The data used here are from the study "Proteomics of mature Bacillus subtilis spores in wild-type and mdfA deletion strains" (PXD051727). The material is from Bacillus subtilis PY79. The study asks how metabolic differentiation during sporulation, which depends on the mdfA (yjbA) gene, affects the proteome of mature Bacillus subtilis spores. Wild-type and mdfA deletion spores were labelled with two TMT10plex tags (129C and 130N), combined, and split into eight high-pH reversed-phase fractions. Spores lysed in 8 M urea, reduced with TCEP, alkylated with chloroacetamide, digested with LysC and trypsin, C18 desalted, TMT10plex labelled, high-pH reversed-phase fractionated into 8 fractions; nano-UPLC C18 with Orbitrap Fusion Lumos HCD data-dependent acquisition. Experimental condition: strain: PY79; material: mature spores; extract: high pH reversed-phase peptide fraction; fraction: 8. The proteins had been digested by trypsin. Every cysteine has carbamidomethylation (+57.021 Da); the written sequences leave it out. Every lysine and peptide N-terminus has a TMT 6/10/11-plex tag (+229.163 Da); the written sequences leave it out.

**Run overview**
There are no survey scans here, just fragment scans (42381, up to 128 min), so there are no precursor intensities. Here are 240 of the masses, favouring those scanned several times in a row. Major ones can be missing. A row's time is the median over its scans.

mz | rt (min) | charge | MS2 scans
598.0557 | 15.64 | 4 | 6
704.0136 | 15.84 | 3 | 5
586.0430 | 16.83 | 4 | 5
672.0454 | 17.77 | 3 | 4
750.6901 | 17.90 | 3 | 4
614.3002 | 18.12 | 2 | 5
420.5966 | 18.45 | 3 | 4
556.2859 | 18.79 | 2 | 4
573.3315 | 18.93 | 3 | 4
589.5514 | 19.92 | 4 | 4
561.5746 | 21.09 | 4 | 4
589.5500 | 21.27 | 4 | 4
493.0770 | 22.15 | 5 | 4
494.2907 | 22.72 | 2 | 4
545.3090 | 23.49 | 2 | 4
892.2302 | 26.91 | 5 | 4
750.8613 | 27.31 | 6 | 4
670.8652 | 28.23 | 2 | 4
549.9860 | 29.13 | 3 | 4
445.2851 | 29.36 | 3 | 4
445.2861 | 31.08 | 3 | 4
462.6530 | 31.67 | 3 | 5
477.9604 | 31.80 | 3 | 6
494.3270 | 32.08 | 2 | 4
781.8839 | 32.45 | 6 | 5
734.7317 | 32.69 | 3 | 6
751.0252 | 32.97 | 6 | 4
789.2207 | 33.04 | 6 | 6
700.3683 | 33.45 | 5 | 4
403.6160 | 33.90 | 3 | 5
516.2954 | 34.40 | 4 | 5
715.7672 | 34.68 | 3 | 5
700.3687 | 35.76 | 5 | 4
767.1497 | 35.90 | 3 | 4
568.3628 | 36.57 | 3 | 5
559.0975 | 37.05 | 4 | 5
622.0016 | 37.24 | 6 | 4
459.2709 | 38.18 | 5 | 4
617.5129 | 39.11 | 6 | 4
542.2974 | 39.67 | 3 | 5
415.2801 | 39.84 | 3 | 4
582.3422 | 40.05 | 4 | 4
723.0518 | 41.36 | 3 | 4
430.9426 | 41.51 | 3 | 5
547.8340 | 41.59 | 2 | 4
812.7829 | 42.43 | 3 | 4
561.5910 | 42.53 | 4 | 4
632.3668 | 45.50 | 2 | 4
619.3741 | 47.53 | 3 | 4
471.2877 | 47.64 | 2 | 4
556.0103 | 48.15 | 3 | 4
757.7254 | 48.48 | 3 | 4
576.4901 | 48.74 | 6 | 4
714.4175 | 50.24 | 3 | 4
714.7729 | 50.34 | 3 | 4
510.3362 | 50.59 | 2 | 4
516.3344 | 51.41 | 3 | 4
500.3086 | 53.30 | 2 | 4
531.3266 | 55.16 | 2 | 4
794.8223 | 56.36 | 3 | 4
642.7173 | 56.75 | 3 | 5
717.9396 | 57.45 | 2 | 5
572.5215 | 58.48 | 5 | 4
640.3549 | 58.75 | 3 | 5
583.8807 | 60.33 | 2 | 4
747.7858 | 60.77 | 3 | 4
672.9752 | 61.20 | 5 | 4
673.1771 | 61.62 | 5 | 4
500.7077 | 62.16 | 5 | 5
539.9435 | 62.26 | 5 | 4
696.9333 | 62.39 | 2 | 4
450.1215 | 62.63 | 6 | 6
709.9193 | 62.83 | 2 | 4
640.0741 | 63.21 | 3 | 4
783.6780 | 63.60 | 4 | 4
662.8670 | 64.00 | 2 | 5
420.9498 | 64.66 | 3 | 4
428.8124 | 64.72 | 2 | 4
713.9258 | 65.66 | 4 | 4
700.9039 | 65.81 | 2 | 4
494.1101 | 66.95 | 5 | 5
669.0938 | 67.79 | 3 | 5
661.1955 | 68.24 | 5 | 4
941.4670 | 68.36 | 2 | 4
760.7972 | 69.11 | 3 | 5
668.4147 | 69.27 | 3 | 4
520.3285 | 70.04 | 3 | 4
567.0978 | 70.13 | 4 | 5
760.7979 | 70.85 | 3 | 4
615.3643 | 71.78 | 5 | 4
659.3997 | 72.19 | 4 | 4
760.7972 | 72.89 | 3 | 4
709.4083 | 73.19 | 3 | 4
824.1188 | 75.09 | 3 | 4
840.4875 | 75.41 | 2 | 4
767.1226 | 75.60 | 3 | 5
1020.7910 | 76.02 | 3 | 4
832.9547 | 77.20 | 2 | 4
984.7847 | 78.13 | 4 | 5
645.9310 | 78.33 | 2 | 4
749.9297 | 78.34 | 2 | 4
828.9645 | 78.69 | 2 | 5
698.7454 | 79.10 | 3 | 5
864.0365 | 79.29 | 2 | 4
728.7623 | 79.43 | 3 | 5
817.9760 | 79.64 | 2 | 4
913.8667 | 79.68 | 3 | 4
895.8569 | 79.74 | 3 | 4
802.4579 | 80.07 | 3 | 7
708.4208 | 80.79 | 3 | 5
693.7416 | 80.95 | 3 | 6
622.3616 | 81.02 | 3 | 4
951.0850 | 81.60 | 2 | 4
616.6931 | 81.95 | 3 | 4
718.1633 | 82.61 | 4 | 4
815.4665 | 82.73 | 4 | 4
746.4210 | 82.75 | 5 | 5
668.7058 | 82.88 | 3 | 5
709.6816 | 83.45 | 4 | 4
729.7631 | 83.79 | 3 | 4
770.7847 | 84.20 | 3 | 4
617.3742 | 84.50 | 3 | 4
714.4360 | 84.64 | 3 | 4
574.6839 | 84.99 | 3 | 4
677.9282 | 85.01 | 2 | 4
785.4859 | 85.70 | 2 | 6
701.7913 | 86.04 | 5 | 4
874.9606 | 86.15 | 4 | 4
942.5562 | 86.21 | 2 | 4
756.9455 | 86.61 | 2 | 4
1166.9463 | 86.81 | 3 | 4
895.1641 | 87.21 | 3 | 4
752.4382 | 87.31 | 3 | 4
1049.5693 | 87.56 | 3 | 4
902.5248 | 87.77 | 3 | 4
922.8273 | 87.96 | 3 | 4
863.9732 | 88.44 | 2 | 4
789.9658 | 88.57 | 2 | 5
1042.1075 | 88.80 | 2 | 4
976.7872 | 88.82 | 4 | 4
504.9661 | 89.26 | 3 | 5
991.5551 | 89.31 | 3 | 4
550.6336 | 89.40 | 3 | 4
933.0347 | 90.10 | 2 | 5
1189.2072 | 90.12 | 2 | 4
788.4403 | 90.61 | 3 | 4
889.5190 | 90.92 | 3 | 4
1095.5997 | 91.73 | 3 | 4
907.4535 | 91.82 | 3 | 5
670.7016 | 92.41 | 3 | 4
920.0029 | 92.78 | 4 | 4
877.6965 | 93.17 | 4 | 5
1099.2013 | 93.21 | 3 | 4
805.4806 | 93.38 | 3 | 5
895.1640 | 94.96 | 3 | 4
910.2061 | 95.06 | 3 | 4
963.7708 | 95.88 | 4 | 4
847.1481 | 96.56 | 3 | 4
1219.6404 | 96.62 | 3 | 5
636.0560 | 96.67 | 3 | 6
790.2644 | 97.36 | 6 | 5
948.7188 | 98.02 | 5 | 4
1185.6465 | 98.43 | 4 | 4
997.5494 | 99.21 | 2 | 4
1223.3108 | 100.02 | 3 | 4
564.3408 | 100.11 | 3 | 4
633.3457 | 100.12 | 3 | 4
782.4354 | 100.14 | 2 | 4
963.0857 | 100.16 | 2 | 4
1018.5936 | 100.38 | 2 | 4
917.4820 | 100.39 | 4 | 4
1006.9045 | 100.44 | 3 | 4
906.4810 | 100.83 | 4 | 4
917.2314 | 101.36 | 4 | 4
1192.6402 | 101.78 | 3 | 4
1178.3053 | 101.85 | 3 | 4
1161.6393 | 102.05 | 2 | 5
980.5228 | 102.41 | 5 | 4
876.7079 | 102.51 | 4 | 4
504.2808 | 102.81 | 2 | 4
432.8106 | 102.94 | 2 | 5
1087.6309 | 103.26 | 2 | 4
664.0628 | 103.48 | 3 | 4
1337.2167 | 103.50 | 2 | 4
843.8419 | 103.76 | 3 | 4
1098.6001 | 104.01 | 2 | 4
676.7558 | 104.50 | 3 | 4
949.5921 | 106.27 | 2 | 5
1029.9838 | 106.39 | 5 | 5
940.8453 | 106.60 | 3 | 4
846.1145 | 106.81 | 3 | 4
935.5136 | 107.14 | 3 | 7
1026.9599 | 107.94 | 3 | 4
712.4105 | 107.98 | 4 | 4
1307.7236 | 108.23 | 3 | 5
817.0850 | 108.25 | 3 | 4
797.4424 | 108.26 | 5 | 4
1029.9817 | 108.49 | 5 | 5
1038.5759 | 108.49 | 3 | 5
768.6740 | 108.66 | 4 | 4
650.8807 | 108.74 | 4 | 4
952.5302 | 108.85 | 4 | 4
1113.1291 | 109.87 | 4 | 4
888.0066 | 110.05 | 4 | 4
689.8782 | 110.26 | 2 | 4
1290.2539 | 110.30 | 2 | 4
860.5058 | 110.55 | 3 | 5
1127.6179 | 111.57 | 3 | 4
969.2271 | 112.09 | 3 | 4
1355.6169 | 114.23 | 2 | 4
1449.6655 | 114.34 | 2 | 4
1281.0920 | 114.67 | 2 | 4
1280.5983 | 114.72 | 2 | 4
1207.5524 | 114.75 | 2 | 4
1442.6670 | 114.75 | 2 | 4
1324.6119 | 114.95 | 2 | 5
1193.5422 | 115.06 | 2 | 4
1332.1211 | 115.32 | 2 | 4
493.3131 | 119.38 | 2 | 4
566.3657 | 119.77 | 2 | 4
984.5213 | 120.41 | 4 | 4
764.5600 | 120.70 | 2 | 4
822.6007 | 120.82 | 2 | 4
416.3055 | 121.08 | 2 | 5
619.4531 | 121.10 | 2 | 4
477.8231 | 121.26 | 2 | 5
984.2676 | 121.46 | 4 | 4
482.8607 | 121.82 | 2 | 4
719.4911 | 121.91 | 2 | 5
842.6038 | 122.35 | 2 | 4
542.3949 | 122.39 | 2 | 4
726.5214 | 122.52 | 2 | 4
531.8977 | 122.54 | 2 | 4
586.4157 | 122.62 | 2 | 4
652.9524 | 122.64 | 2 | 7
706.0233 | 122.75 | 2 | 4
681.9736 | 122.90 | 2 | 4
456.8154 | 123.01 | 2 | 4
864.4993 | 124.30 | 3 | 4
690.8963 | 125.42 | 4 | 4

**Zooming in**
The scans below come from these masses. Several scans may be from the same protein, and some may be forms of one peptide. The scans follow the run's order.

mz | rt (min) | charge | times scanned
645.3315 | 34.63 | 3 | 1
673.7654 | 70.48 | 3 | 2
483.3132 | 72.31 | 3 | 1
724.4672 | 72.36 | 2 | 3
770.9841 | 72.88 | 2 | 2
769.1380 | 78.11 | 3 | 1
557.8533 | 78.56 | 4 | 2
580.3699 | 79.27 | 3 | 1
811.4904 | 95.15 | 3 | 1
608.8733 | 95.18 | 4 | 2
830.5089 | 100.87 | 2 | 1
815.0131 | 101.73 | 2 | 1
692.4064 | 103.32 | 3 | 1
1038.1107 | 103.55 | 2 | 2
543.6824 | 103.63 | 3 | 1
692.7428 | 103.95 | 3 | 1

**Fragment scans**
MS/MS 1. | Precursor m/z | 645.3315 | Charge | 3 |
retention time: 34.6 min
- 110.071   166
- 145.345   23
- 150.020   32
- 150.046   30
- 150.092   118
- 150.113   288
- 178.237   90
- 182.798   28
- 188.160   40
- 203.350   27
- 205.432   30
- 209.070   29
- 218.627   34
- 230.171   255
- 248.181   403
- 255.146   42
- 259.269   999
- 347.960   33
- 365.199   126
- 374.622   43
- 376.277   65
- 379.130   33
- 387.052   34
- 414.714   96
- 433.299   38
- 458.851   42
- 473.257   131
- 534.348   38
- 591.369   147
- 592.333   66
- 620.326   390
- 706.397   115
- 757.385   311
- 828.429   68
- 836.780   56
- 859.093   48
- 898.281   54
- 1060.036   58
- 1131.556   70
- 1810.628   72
Ions assigned: no assignments
ID: not identified

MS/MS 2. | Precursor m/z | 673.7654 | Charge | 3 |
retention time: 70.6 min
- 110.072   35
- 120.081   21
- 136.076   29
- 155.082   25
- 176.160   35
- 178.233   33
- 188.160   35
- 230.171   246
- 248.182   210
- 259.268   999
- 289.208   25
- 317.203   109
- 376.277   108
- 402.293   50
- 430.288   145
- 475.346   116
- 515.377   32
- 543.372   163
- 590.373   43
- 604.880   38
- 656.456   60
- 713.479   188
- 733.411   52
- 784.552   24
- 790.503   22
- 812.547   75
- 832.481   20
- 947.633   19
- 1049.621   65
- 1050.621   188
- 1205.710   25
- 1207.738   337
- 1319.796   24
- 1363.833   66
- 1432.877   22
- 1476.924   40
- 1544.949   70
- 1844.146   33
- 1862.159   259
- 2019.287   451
Ions assigned: 376.28: y1 +K, 475.35: y2 +V, 590.37: y3 +D, 947.63: y4 +K, 1207.74: y6 +PY, 1363.83: y8 +GV, 1476.92: y9 +I, 317.20: b1 +S, 430.29: b2 +I, 543.37: b3 +I, 656.46: b4 +I, 713.48: b5 +G, 812.55: b6 +V, 1544.95: b10, 289.21: a1, 402.29: a2, 515.38: a3, 784.55: a6, 2019.29: precursor, 733.41: int(PYKD), 832.48: int(PYKDV), 136.08: imm Y, 230.17: cleaved tag
ID: SIIIGVPYKDVK
Assignment confidence: 0.99

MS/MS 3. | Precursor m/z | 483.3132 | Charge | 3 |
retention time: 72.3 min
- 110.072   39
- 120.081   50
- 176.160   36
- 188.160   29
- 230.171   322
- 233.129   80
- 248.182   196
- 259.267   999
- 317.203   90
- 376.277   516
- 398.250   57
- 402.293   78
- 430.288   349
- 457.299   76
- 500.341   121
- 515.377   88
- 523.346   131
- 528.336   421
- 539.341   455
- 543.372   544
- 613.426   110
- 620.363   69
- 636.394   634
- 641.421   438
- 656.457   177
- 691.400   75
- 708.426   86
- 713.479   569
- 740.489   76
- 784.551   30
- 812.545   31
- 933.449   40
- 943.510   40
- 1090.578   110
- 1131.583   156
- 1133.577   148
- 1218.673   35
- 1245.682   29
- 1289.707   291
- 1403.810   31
Compared with scan 2, the neutral mass is about 571.36 Da lighter. Shared peaks include that scan's b1, b2, b3, b4, b5, b6 and y1. Shifted by that mass: scan 2's y6 to 636.39 (y3 here).
Ions assigned: 376.28: y1 +K, 539.34: y2 +Y, 636.39: y3 +P, 317.20: b1 +S, 430.29: b2 +I, 543.37: b3 +I, 656.46: b4 +I, 713.48: b5 +G, 812.55: b6 +V, 402.29: a2, 515.38: a3, 784.55: a6, 230.17: cleaved tag
ID: SIIIGVPYK
Assignment confidence: 0.99
Apparently also in the isolation window: IGGALVANFK, charge 3, m/z 483.31; its peaks: 457.30: b3, 523.35: y2, 528.34: b4, 641.42: b5, 708.43: y4, 740.49: b6

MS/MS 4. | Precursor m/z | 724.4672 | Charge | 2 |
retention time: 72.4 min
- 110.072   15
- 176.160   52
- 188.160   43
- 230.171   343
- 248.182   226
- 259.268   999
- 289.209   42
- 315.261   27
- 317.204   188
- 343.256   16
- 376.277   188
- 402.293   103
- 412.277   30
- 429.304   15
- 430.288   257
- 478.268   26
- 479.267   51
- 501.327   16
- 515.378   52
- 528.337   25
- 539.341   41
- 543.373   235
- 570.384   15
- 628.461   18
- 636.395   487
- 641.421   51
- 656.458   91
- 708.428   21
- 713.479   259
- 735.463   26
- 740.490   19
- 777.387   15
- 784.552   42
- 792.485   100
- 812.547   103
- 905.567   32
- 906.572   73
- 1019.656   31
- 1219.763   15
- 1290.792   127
The same neutral mass as scan 3, at another charge and at about the same time. The peaks in common include that scan's b2, b3, b4, b5, b6, y1, y2 and y3.
Ions assigned: 376.28: y1 +K, 539.34: y2 +Y, 636.40: y3 +P, 735.46: y4 +V, 792.49: y5 +G, 905.57: y6 +I, 317.20: b1 +S, 430.29: b2 +I, 543.37: b3 +I, 656.46: b4 +I, 713.48: b5 +G, 812.55: b6 +V, 412.28: b2-H2O, 289.21: a1, 402.29: a2, 515.38: a3, 628.46: a4, 784.55: a6, 230.17: cleaved tag
ID: SIIIGVPYK
Assignment confidence: 0.99

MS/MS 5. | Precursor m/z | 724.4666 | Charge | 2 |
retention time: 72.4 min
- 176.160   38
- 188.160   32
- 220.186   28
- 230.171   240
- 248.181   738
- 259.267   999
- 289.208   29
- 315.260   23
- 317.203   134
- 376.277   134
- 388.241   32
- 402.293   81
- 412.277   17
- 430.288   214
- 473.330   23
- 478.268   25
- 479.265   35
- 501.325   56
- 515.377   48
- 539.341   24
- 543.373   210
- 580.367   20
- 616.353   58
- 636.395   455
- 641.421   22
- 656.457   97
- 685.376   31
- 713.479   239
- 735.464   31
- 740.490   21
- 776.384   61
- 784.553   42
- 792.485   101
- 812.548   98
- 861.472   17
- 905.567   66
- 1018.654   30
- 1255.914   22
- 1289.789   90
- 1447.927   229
The same neutral mass as scan 3, at another charge and at about the same time. Shared peaks include scan 3's b2, b3, b4, b5, b6, y1, y2 and y3.
Ions assigned: 376.28: y1 +K, 539.34: y2 +Y, 636.40: y3 +P, 735.46: y4 +V, 792.49: y5 +G, 905.57: y6 +I, 1018.65: y7 +I, 317.20: b1 +S, 430.29: b2 +I, 543.37: b3 +I, 656.46: b4 +I, 713.48: b5 +G, 812.55: b6 +V, 412.28: b2-H2O, 289.21: a1, 402.29: a2, 515.38: a3, 784.55: a6, 1447.93: precursor, 230.17: cleaved tag
ID: SIIIGVPYK
Assignment confidence: 0.99

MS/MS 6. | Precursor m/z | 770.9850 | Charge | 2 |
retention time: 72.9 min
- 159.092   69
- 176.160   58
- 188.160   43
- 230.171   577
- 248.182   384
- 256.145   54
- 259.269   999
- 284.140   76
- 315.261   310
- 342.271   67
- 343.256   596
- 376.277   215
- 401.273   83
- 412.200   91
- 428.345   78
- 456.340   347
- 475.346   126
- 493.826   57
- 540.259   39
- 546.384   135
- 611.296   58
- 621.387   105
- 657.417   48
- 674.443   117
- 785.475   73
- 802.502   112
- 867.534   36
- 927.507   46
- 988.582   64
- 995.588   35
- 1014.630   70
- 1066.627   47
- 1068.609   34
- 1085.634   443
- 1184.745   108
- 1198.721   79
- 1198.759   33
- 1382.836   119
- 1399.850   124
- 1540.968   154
Ions assigned: 376.28: y1 +K, 475.35: y2 +V, 546.38: y3 +A, 674.44: y4 +Q, 802.50: y5 +Q, 988.58: y6 +W, 1085.63: y7 +P, 1198.72: y8 +I, 343.26: b1 +I, 456.34: b2 +I, 867.53: b5 +PWQ, 995.59: b6 +Q, 1066.63: b7 +A, 657.42: y4-NH3, 785.48: y5-NH3, 1068.61: y7-NH3, 315.26: a1, 428.35: a2, 1540.97: precursor, 256.15: int(PW-CO), 284.14: int(PW), 412.20: int(PWQ), 540.26: int(PWQQ), 611.30: int(PWQQA), 159.09: imm W, 230.17: cleaved tag
ID: IIPWQQAVK
Assignment confidence: 0.99

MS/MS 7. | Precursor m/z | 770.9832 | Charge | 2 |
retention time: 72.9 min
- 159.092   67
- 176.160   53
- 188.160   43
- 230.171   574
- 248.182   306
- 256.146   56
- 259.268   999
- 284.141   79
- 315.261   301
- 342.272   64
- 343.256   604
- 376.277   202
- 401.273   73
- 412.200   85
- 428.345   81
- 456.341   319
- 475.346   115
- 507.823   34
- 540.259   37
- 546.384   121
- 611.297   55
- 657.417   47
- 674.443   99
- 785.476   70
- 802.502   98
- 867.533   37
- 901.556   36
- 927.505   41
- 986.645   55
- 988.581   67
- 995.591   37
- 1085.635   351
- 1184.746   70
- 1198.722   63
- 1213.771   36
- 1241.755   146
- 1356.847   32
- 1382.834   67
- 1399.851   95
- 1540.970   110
Same precursor as scan 6 and at about the same time. The peaks in common include that scan's y1, y2, y3, y4, y5, y6, y7 and y8.
Ions assigned: 376.28: y1 +K, 475.35: y2 +V, 546.38: y3 +A, 674.44: y4 +Q, 802.50: y5 +Q, 988.58: y6 +W, 1085.64: y7 +P, 1198.72: y8 +I, 343.26: b1 +I, 456.34: b2 +I, 867.53: b5 +PWQ, 995.59: b6 +Q, 657.42: y4-NH3, 785.48: y5-NH3, 315.26: a1, 428.35: a2, 1540.97: precursor, 256.15: int(PW-CO), 284.14: int(PW), 412.20: int(PWQ), 540.26: int(PWQQ), 611.30: int(PWQQA), 159.09: imm W, 230.17: cleaved tag
ID: IIPWQQAVK
Assignment confidence: 0.99

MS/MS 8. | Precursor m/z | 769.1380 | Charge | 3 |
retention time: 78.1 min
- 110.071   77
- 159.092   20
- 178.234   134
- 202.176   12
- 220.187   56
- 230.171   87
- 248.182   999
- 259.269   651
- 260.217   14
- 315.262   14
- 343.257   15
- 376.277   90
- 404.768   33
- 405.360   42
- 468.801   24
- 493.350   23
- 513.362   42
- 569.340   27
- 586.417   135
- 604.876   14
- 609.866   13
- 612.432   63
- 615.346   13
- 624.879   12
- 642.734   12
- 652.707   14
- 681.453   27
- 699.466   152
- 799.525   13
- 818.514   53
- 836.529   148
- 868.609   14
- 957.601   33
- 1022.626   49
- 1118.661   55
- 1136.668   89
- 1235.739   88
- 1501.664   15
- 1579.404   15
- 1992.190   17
Ions assigned: 376.28: y1 +K, 586.42: y3 +PI, 799.53: y5 +VN, 957.60: y7 +GT, 343.26: b1 +I, 513.36: b3 +VA, 612.43: b4 +V, 699.47: b5 +S, 836.53: b6 +H, 1022.63: b8 +VS, 1136.67: b9 +N, 1235.74: b10 +V, 681.45: b5-H2O, 818.51: b6-H2O, 1118.66: b9-H2O, 315.26: a1, 110.07: imm H, 230.17: cleaved tag
ID: IVAVSHVSNVLGTVNPIK
Assignment confidence: 0.99

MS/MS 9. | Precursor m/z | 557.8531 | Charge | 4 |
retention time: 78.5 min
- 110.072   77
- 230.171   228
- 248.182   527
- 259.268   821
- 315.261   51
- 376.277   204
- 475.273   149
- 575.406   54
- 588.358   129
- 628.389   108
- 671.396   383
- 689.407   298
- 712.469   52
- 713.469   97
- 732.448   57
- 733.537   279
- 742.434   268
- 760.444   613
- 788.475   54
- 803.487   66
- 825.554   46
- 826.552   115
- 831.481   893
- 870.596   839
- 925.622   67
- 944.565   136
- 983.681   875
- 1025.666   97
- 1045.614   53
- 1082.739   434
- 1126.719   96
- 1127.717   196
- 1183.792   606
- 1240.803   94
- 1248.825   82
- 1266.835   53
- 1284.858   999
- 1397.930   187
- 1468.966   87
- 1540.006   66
Ions assigned: no assignments
ID: unidentified

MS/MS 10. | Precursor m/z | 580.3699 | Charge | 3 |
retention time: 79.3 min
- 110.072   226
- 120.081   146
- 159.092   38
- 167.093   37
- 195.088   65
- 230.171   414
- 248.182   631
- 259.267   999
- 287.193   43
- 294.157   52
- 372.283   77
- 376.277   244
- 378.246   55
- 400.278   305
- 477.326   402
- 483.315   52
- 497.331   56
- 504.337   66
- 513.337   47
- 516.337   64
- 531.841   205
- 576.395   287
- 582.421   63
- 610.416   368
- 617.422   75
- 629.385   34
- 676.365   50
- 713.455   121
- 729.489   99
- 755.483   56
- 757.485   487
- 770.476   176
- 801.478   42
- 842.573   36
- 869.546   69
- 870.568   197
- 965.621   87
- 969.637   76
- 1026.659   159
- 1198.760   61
Ions assigned: 376.28: y1 +K, 477.33: y2 +T, 576.40: y3 +V, 713.46: y4 +H, 770.48: y5 +G, 869.55: y6 +V, 287.19: b1 +G, 400.28: b2 +I, 497.33: b3 +P, 610.42: b4 +I, 757.49: b5 +F, 870.57: b6 +I, 969.64: b7 +V, 1026.66: b8 +G, 372.28: a2, 582.42: a4, 729.49: a5, 842.57: a6, 167.09: int(GH-CO), 195.09: int(GH), 294.16: int(VGH), 110.07: imm H, 120.08: imm F, 230.17: cleaved tag
ID: GIPIFIVGHVTK
Assignment confidence: 0.99

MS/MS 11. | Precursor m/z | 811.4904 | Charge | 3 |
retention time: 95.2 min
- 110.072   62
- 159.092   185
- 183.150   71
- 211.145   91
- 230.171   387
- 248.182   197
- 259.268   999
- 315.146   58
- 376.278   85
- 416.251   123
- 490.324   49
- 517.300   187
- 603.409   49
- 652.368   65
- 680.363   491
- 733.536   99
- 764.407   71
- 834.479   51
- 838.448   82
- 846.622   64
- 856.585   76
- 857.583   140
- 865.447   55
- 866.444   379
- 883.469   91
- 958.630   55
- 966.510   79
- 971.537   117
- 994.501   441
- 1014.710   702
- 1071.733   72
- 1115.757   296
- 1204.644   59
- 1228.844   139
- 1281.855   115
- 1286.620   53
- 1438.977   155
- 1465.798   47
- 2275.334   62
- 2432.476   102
Ions assigned: 376.28: y1 +K, 733.54: y2 +K, 846.62: y3 +L, 1014.71: y5 +PA, 1115.76: y6 +T, 1228.84: y7 +I, 1438.98: y9 +PL, 416.25: b1 +W, 517.30: b2 +T, 680.36: b3 +Y, 866.44: b4 +W, 994.50: b5 +Q, 1204.64: b7 +PL, 652.37: a3, 838.45: a4, 966.51: a5, 2432.48: precursor, 183.15: int(PL-CO), 211.15: int(PL), 315.15: int(WQ), 159.09: imm W, 230.17: cleaved tag
ID: WTYWQPLITPALKK
Assignment confidence: 0.99

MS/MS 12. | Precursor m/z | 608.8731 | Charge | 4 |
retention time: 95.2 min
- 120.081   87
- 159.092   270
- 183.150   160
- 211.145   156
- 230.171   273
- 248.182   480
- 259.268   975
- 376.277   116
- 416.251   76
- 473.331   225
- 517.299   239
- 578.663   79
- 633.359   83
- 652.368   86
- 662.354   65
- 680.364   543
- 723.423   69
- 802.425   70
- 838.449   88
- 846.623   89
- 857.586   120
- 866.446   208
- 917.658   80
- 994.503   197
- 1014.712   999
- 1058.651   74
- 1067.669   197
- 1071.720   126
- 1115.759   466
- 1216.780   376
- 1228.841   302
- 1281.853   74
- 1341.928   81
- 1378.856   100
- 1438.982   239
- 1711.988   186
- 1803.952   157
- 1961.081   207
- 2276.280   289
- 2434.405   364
The same neutral mass as scan 11, at another charge and at about the same time. The peaks in common include that scan's b4, b5, y1, y3, y5, y6, y7 and y9.
Ions assigned: 376.28: y1 +K, 846.62: y3 +LK, 917.66: y4 +A, 1014.71: y5 +P, 1115.76: y6 +T, 1228.84: y7 +I, 1341.93: y8 +L, 1438.98: y9 +P, 416.25: b1 +W, 517.30: b2 +T, 680.36: b3 +Y, 866.45: b4 +W, 994.50: b5 +Q, 662.35: b3-H2O, 652.37: a3, 838.45: a4, 183.15: int(PL-CO), 211.15: int(PL), 159.09: imm W, 230.17: cleaved tag
ID: WTYWQPLITPALKK
Assignment confidence: 0.99

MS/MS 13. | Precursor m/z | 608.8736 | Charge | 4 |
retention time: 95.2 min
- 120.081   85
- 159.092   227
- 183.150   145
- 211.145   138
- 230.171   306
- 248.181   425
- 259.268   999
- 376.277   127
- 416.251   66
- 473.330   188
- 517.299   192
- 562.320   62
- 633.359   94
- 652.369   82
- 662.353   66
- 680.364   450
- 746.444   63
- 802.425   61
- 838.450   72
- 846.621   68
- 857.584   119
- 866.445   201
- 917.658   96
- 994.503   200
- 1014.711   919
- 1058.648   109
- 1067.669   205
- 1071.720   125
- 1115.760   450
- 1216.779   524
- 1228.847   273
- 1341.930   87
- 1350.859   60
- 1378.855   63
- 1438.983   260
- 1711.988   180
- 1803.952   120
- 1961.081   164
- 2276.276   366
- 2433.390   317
The same precursor as scan 12 and at about the same time. The peaks in common include that scan's y1, y3, y4, y5, y6, y7, y8 and y9.
Ions assigned: 376.28: y1 +K, 846.62: y3 +LK, 917.66: y4 +A, 1014.71: y5 +P, 1115.76: y6 +T, 1228.85: y7 +I, 1341.93: y8 +L, 1438.98: y9 +P, 416.25: b1 +W, 517.30: b2 +T, 680.36: b3 +Y, 866.45: b4 +W, 994.50: b5 +Q, 662.35: b3-H2O, 652.37: a3, 838.45: a4, 183.15: int(PL-CO), 211.15: int(PL), 159.09: imm W, 230.17: cleaved tag
ID: WTYWQPLITPALKK
Assignment confidence: 0.99

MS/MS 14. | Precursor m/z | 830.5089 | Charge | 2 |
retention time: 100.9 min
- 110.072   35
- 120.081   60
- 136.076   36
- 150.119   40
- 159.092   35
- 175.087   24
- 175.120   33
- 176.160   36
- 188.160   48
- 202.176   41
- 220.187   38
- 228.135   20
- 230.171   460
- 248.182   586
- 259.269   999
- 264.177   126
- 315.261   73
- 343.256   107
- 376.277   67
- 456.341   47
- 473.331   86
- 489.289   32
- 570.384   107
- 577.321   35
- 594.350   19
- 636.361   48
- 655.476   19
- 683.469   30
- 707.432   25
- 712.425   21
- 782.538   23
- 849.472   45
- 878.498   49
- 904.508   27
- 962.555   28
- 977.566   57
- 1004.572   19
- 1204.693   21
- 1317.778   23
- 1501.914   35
Ions assigned: 376.28: y1 +K, 594.35: y2 +W(diox), 707.43: y3 +L, 878.50: y5 +GN, 977.57: y6 +V, 489.29: y6^2, 1204.69: y8 +NI, 1317.78: y9 +I, 343.26: b1 +I, 456.34: b2 +I, 570.38: b3 +N, 683.47: b4 +I, 782.54: b5 +V, 577.32: y2-NH3, 315.26: a1, 655.48: a4, 159.09: imm W, 230.17: cleaved tag
ID: IINIVGNLW(diox)K
Assignment confidence: 0.90

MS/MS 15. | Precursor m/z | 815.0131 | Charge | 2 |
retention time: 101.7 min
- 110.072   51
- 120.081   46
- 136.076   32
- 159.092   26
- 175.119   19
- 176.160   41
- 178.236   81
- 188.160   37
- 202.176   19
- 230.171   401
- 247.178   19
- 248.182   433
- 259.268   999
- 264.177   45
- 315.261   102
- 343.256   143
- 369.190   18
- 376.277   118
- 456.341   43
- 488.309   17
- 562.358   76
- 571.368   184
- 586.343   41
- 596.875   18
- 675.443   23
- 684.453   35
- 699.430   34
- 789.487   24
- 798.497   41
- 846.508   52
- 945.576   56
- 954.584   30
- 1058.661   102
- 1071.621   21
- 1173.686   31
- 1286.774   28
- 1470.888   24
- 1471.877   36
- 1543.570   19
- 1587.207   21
Relative to scan 14, this peptide measures about 30.99 Da lighter. Recurring here: scan 14's b1, b2 and y1. Shifted by that mass: that scan's y8 to 1173.69, y9 to 1286.77.
Ions assigned: 376.28: y1 +K, 562.36: y2 +W, 675.44: y3 +L, 789.49: y4 +N, 846.51: y5 +G, 945.58: y6 +V, 1058.66: y7 +I, 1173.69: y8 +N(deam), 1286.77: y9 +I, 343.26: b1 +I, 456.34: b2 +I, 571.37: b3 +N(deam), 684.45: b4 +I, 954.58: b7 +VGN, 315.26: a1, 159.09: imm W, 230.17: cleaved tag
ID: IIN(deam)IVGNLWK
Assignment confidence: 0.99

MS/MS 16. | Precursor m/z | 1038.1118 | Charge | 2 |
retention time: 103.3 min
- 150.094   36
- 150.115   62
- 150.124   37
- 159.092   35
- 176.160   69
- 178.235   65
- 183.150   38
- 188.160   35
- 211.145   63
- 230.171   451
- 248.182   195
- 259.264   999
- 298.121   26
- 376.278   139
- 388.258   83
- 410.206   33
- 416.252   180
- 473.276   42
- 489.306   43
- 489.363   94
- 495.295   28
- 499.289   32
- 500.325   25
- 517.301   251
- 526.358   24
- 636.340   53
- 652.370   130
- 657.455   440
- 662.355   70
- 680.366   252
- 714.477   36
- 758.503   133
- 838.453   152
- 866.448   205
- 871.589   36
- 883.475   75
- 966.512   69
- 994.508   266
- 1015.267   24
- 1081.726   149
Against scan 11, this peptide measures about 357.24 Da lighter. Shared peaks include that scan's b1, b2, b3, b4, b5 and y1. Shifted by that mass: that scan's y5 to 657.46 (y4 here), y6 to 758.50 (y5 here), y7 to 871.59 (y6 here), y9 to 1081.73 (y8 here).
Ions assigned: 376.28: y1 +K, 489.36: y2 +L, 657.46: y4 +PA, 758.50: y5 +T, 871.59: y6 +I, 1081.73: y8 +PL, 416.25: b1 +W, 517.30: b2 +T, 680.37: b3 +Y, 866.45: b4 +W, 994.51: b5 +Q, 499.29: b2-H2O, 662.36: b3-H2O, 388.26: a1, 489.31: a2, 652.37: a3, 838.45: a4, 966.51: a5, 183.15: int(PL-CO), 211.15: int(PL), 159.09: imm W, 230.17: cleaved tag
ID: WTYWQPLITPALK
Assignment confidence: 0.99

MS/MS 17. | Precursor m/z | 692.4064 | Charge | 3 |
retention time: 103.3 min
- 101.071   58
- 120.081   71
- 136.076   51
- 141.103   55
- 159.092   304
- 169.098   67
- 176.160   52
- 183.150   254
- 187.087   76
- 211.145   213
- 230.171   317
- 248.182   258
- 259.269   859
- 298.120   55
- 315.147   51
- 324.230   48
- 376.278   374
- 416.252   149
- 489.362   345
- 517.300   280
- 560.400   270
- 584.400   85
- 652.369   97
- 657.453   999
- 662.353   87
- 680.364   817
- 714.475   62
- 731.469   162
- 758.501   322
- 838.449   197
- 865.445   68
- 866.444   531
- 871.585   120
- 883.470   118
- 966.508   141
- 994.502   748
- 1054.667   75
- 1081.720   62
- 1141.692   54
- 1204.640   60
The same neutral mass as scan 16, in a different charge state and at about the same time. The peaks in common include scan 16's b4, b5, y1, y2, y4, y5, y6 and y8.
Ions assigned: 376.28: y1 +K, 489.36: y2 +L, 560.40: y3 +A, 657.45: y4 +P, 758.50: y5 +T, 871.59: y6 +I, 1081.72: y8 +PL, 416.25: b1 +W, 517.30: b2 +T, 680.36: b3 +Y, 866.44: b4 +W, 994.50: b5 +Q, 1204.64: b7 +PL, 662.35: b3-H2O, 652.37: a3, 838.45: a4, 966.51: a5, 141.10: int(PA-CO), 169.10: int(PA), 183.15: int(PL-CO), 211.15: int(PL), 315.15: int(WQ), 324.23: int(PLI), 101.07: imm Q, 136.08: imm Y, 159.09: imm W, 230.17: cleaved tag
ID: WTYWQPLITPALK
Assignment confidence: 0.99

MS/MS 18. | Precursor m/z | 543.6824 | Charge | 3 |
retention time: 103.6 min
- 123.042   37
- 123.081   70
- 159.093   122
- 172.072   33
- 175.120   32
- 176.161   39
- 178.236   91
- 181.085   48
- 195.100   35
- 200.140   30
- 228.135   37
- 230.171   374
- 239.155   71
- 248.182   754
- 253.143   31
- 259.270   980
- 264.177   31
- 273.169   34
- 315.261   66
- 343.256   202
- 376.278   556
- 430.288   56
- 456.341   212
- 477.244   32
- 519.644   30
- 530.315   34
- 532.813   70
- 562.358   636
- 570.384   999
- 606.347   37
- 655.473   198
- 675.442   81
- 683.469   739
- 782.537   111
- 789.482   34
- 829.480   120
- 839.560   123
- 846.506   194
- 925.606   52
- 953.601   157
Ions assigned: 376.28: y1 +K, 562.36: y2 +W, 675.44: y3 +L, 789.48: y4 +N, 846.51: y5 +G, 343.26: b1 +I, 456.34: b2 +I, 570.38: b3 +N, 683.47: b4 +I, 782.54: b5 +V, 839.56: b6 +G, 953.60: b7 +N, 273.17: y2-NH3^2, 829.48: y5-NH3, 315.26: a1, 655.47: a4, 925.61: a7, 172.07: int(GN), 200.14: int(IN-CO), 228.14: int(IN), 159.09: imm W, 230.17: cleaved tag
ID: IINIVGNLWK with an M+1 precursor
Assignment confidence: 0.99

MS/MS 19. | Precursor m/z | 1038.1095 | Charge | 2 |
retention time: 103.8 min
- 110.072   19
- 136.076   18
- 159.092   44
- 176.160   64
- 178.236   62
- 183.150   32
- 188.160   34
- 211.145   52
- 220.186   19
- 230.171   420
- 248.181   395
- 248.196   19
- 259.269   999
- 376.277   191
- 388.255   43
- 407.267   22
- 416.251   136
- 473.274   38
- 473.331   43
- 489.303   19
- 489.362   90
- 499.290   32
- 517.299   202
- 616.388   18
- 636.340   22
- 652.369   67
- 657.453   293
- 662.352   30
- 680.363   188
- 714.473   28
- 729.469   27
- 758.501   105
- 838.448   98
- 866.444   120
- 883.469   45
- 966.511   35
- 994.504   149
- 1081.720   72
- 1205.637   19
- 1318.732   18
Same precursor as scan 16 and at about the same time. Recurring here: that scan's b3, b4, b5, y1, y2, y4, y5 and y8.
Ions assigned: 376.28: y1 +K, 489.36: y2 +L, 657.45: y4 +PA, 758.50: y5 +T, 1081.72: y8 +PLI, 416.25: b1 +W, 517.30: b2 +T, 680.36: b3 +Y, 866.44: b4 +W, 994.50: b5 +Q, 499.29: b2-H2O, 662.35: b3-H2O, 388.26: a1, 489.30: a2, 652.37: a3, 838.45: a4, 966.51: a5, 183.15: int(PL-CO), 211.15: int(PL), 136.08: imm Y, 159.09: imm W, 230.17: cleaved tag
ID: WTYWQPLITPALK
Assignment confidence: 0.99

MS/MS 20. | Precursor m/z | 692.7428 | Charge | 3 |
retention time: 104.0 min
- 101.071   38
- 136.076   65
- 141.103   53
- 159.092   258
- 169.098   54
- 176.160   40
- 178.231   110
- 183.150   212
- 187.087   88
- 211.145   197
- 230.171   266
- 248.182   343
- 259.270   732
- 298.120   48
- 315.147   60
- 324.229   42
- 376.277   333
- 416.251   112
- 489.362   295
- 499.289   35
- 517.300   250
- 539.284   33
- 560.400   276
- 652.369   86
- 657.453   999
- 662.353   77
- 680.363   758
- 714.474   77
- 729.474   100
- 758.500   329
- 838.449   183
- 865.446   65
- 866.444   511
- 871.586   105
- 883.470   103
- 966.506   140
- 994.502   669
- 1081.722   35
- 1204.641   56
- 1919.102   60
Ions assigned: 376.28: y1 +K, 489.36: y2 +L, 560.40: y3 +A, 657.45: y4 +P, 758.50: y5 +T, 871.59: y6 +I, 1081.72: y8 +PL, 416.25: b1 +W, 517.30: b2 +T, 680.36: b3 +Y, 866.44: b4 +W, 994.50: b5 +Q, 1204.64: b7 +PL, 499.29: b2-H2O, 662.35: b3-H2O, 652.37: a3, 838.45: a4, 966.51: a5, 141.10: int(PA-CO), 169.10: int(PA), 183.15: int(PL-CO), 211.15: int(PL), 315.15: int(WQ), 324.23: int(PLI), 101.07: imm Q, 136.08: imm Y, 159.09: imm W, 230.17: cleaved tag
ID: WTYWQPLITPALK with an M+1 precursor
Assignment confidence: 0.99

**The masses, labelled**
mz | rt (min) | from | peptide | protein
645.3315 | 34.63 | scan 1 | unassigned | -
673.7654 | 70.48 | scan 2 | SIIIGVPYKDVK | yjcH
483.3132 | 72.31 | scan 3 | SIIIGVPYK | yjcH
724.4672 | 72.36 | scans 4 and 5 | SIIIGVPYK | yjcH
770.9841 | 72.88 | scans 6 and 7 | IIPWQQAVK | sufS
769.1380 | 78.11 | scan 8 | IVAVSHVSNVLGTVNPIK | sufS
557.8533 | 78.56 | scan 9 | unassigned | -
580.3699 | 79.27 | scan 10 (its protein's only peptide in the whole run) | GIPIFIVGHVTK | radA (rests on one peptide)
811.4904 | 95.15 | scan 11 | WTYWQPLITPALKK | yjcH
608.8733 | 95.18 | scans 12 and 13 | WTYWQPLITPALKK | yjcH
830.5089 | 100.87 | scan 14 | IINIVGNLW(diox)K | bacG
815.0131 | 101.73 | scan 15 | IIN(deam)IVGNLWK | bacG
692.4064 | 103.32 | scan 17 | WTYWQPLITPALK | yjcH
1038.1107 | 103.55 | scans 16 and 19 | WTYWQPLITPALK | yjcH
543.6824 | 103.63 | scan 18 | IINIVGNLWK with an M+1 precursor | bacG
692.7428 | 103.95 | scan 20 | WTYWQPLITPALK with an M+1 precursor | yjcH

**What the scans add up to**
- Scans 2, 3, 4, 5, 11, 12, 13, 16, 17, 19 and 20: 4 peptides of Uncharacterized protein YjcH (yjcH, O31630). These scans cover residues 71-82 and 225-238 of its 240 residues.
- Scans 6, 7 and 8: 2 peptides of Cysteine desulfurase SufS (sufS, O32164). These scans cover residues 125-133 and 165-182 of its 406 residues.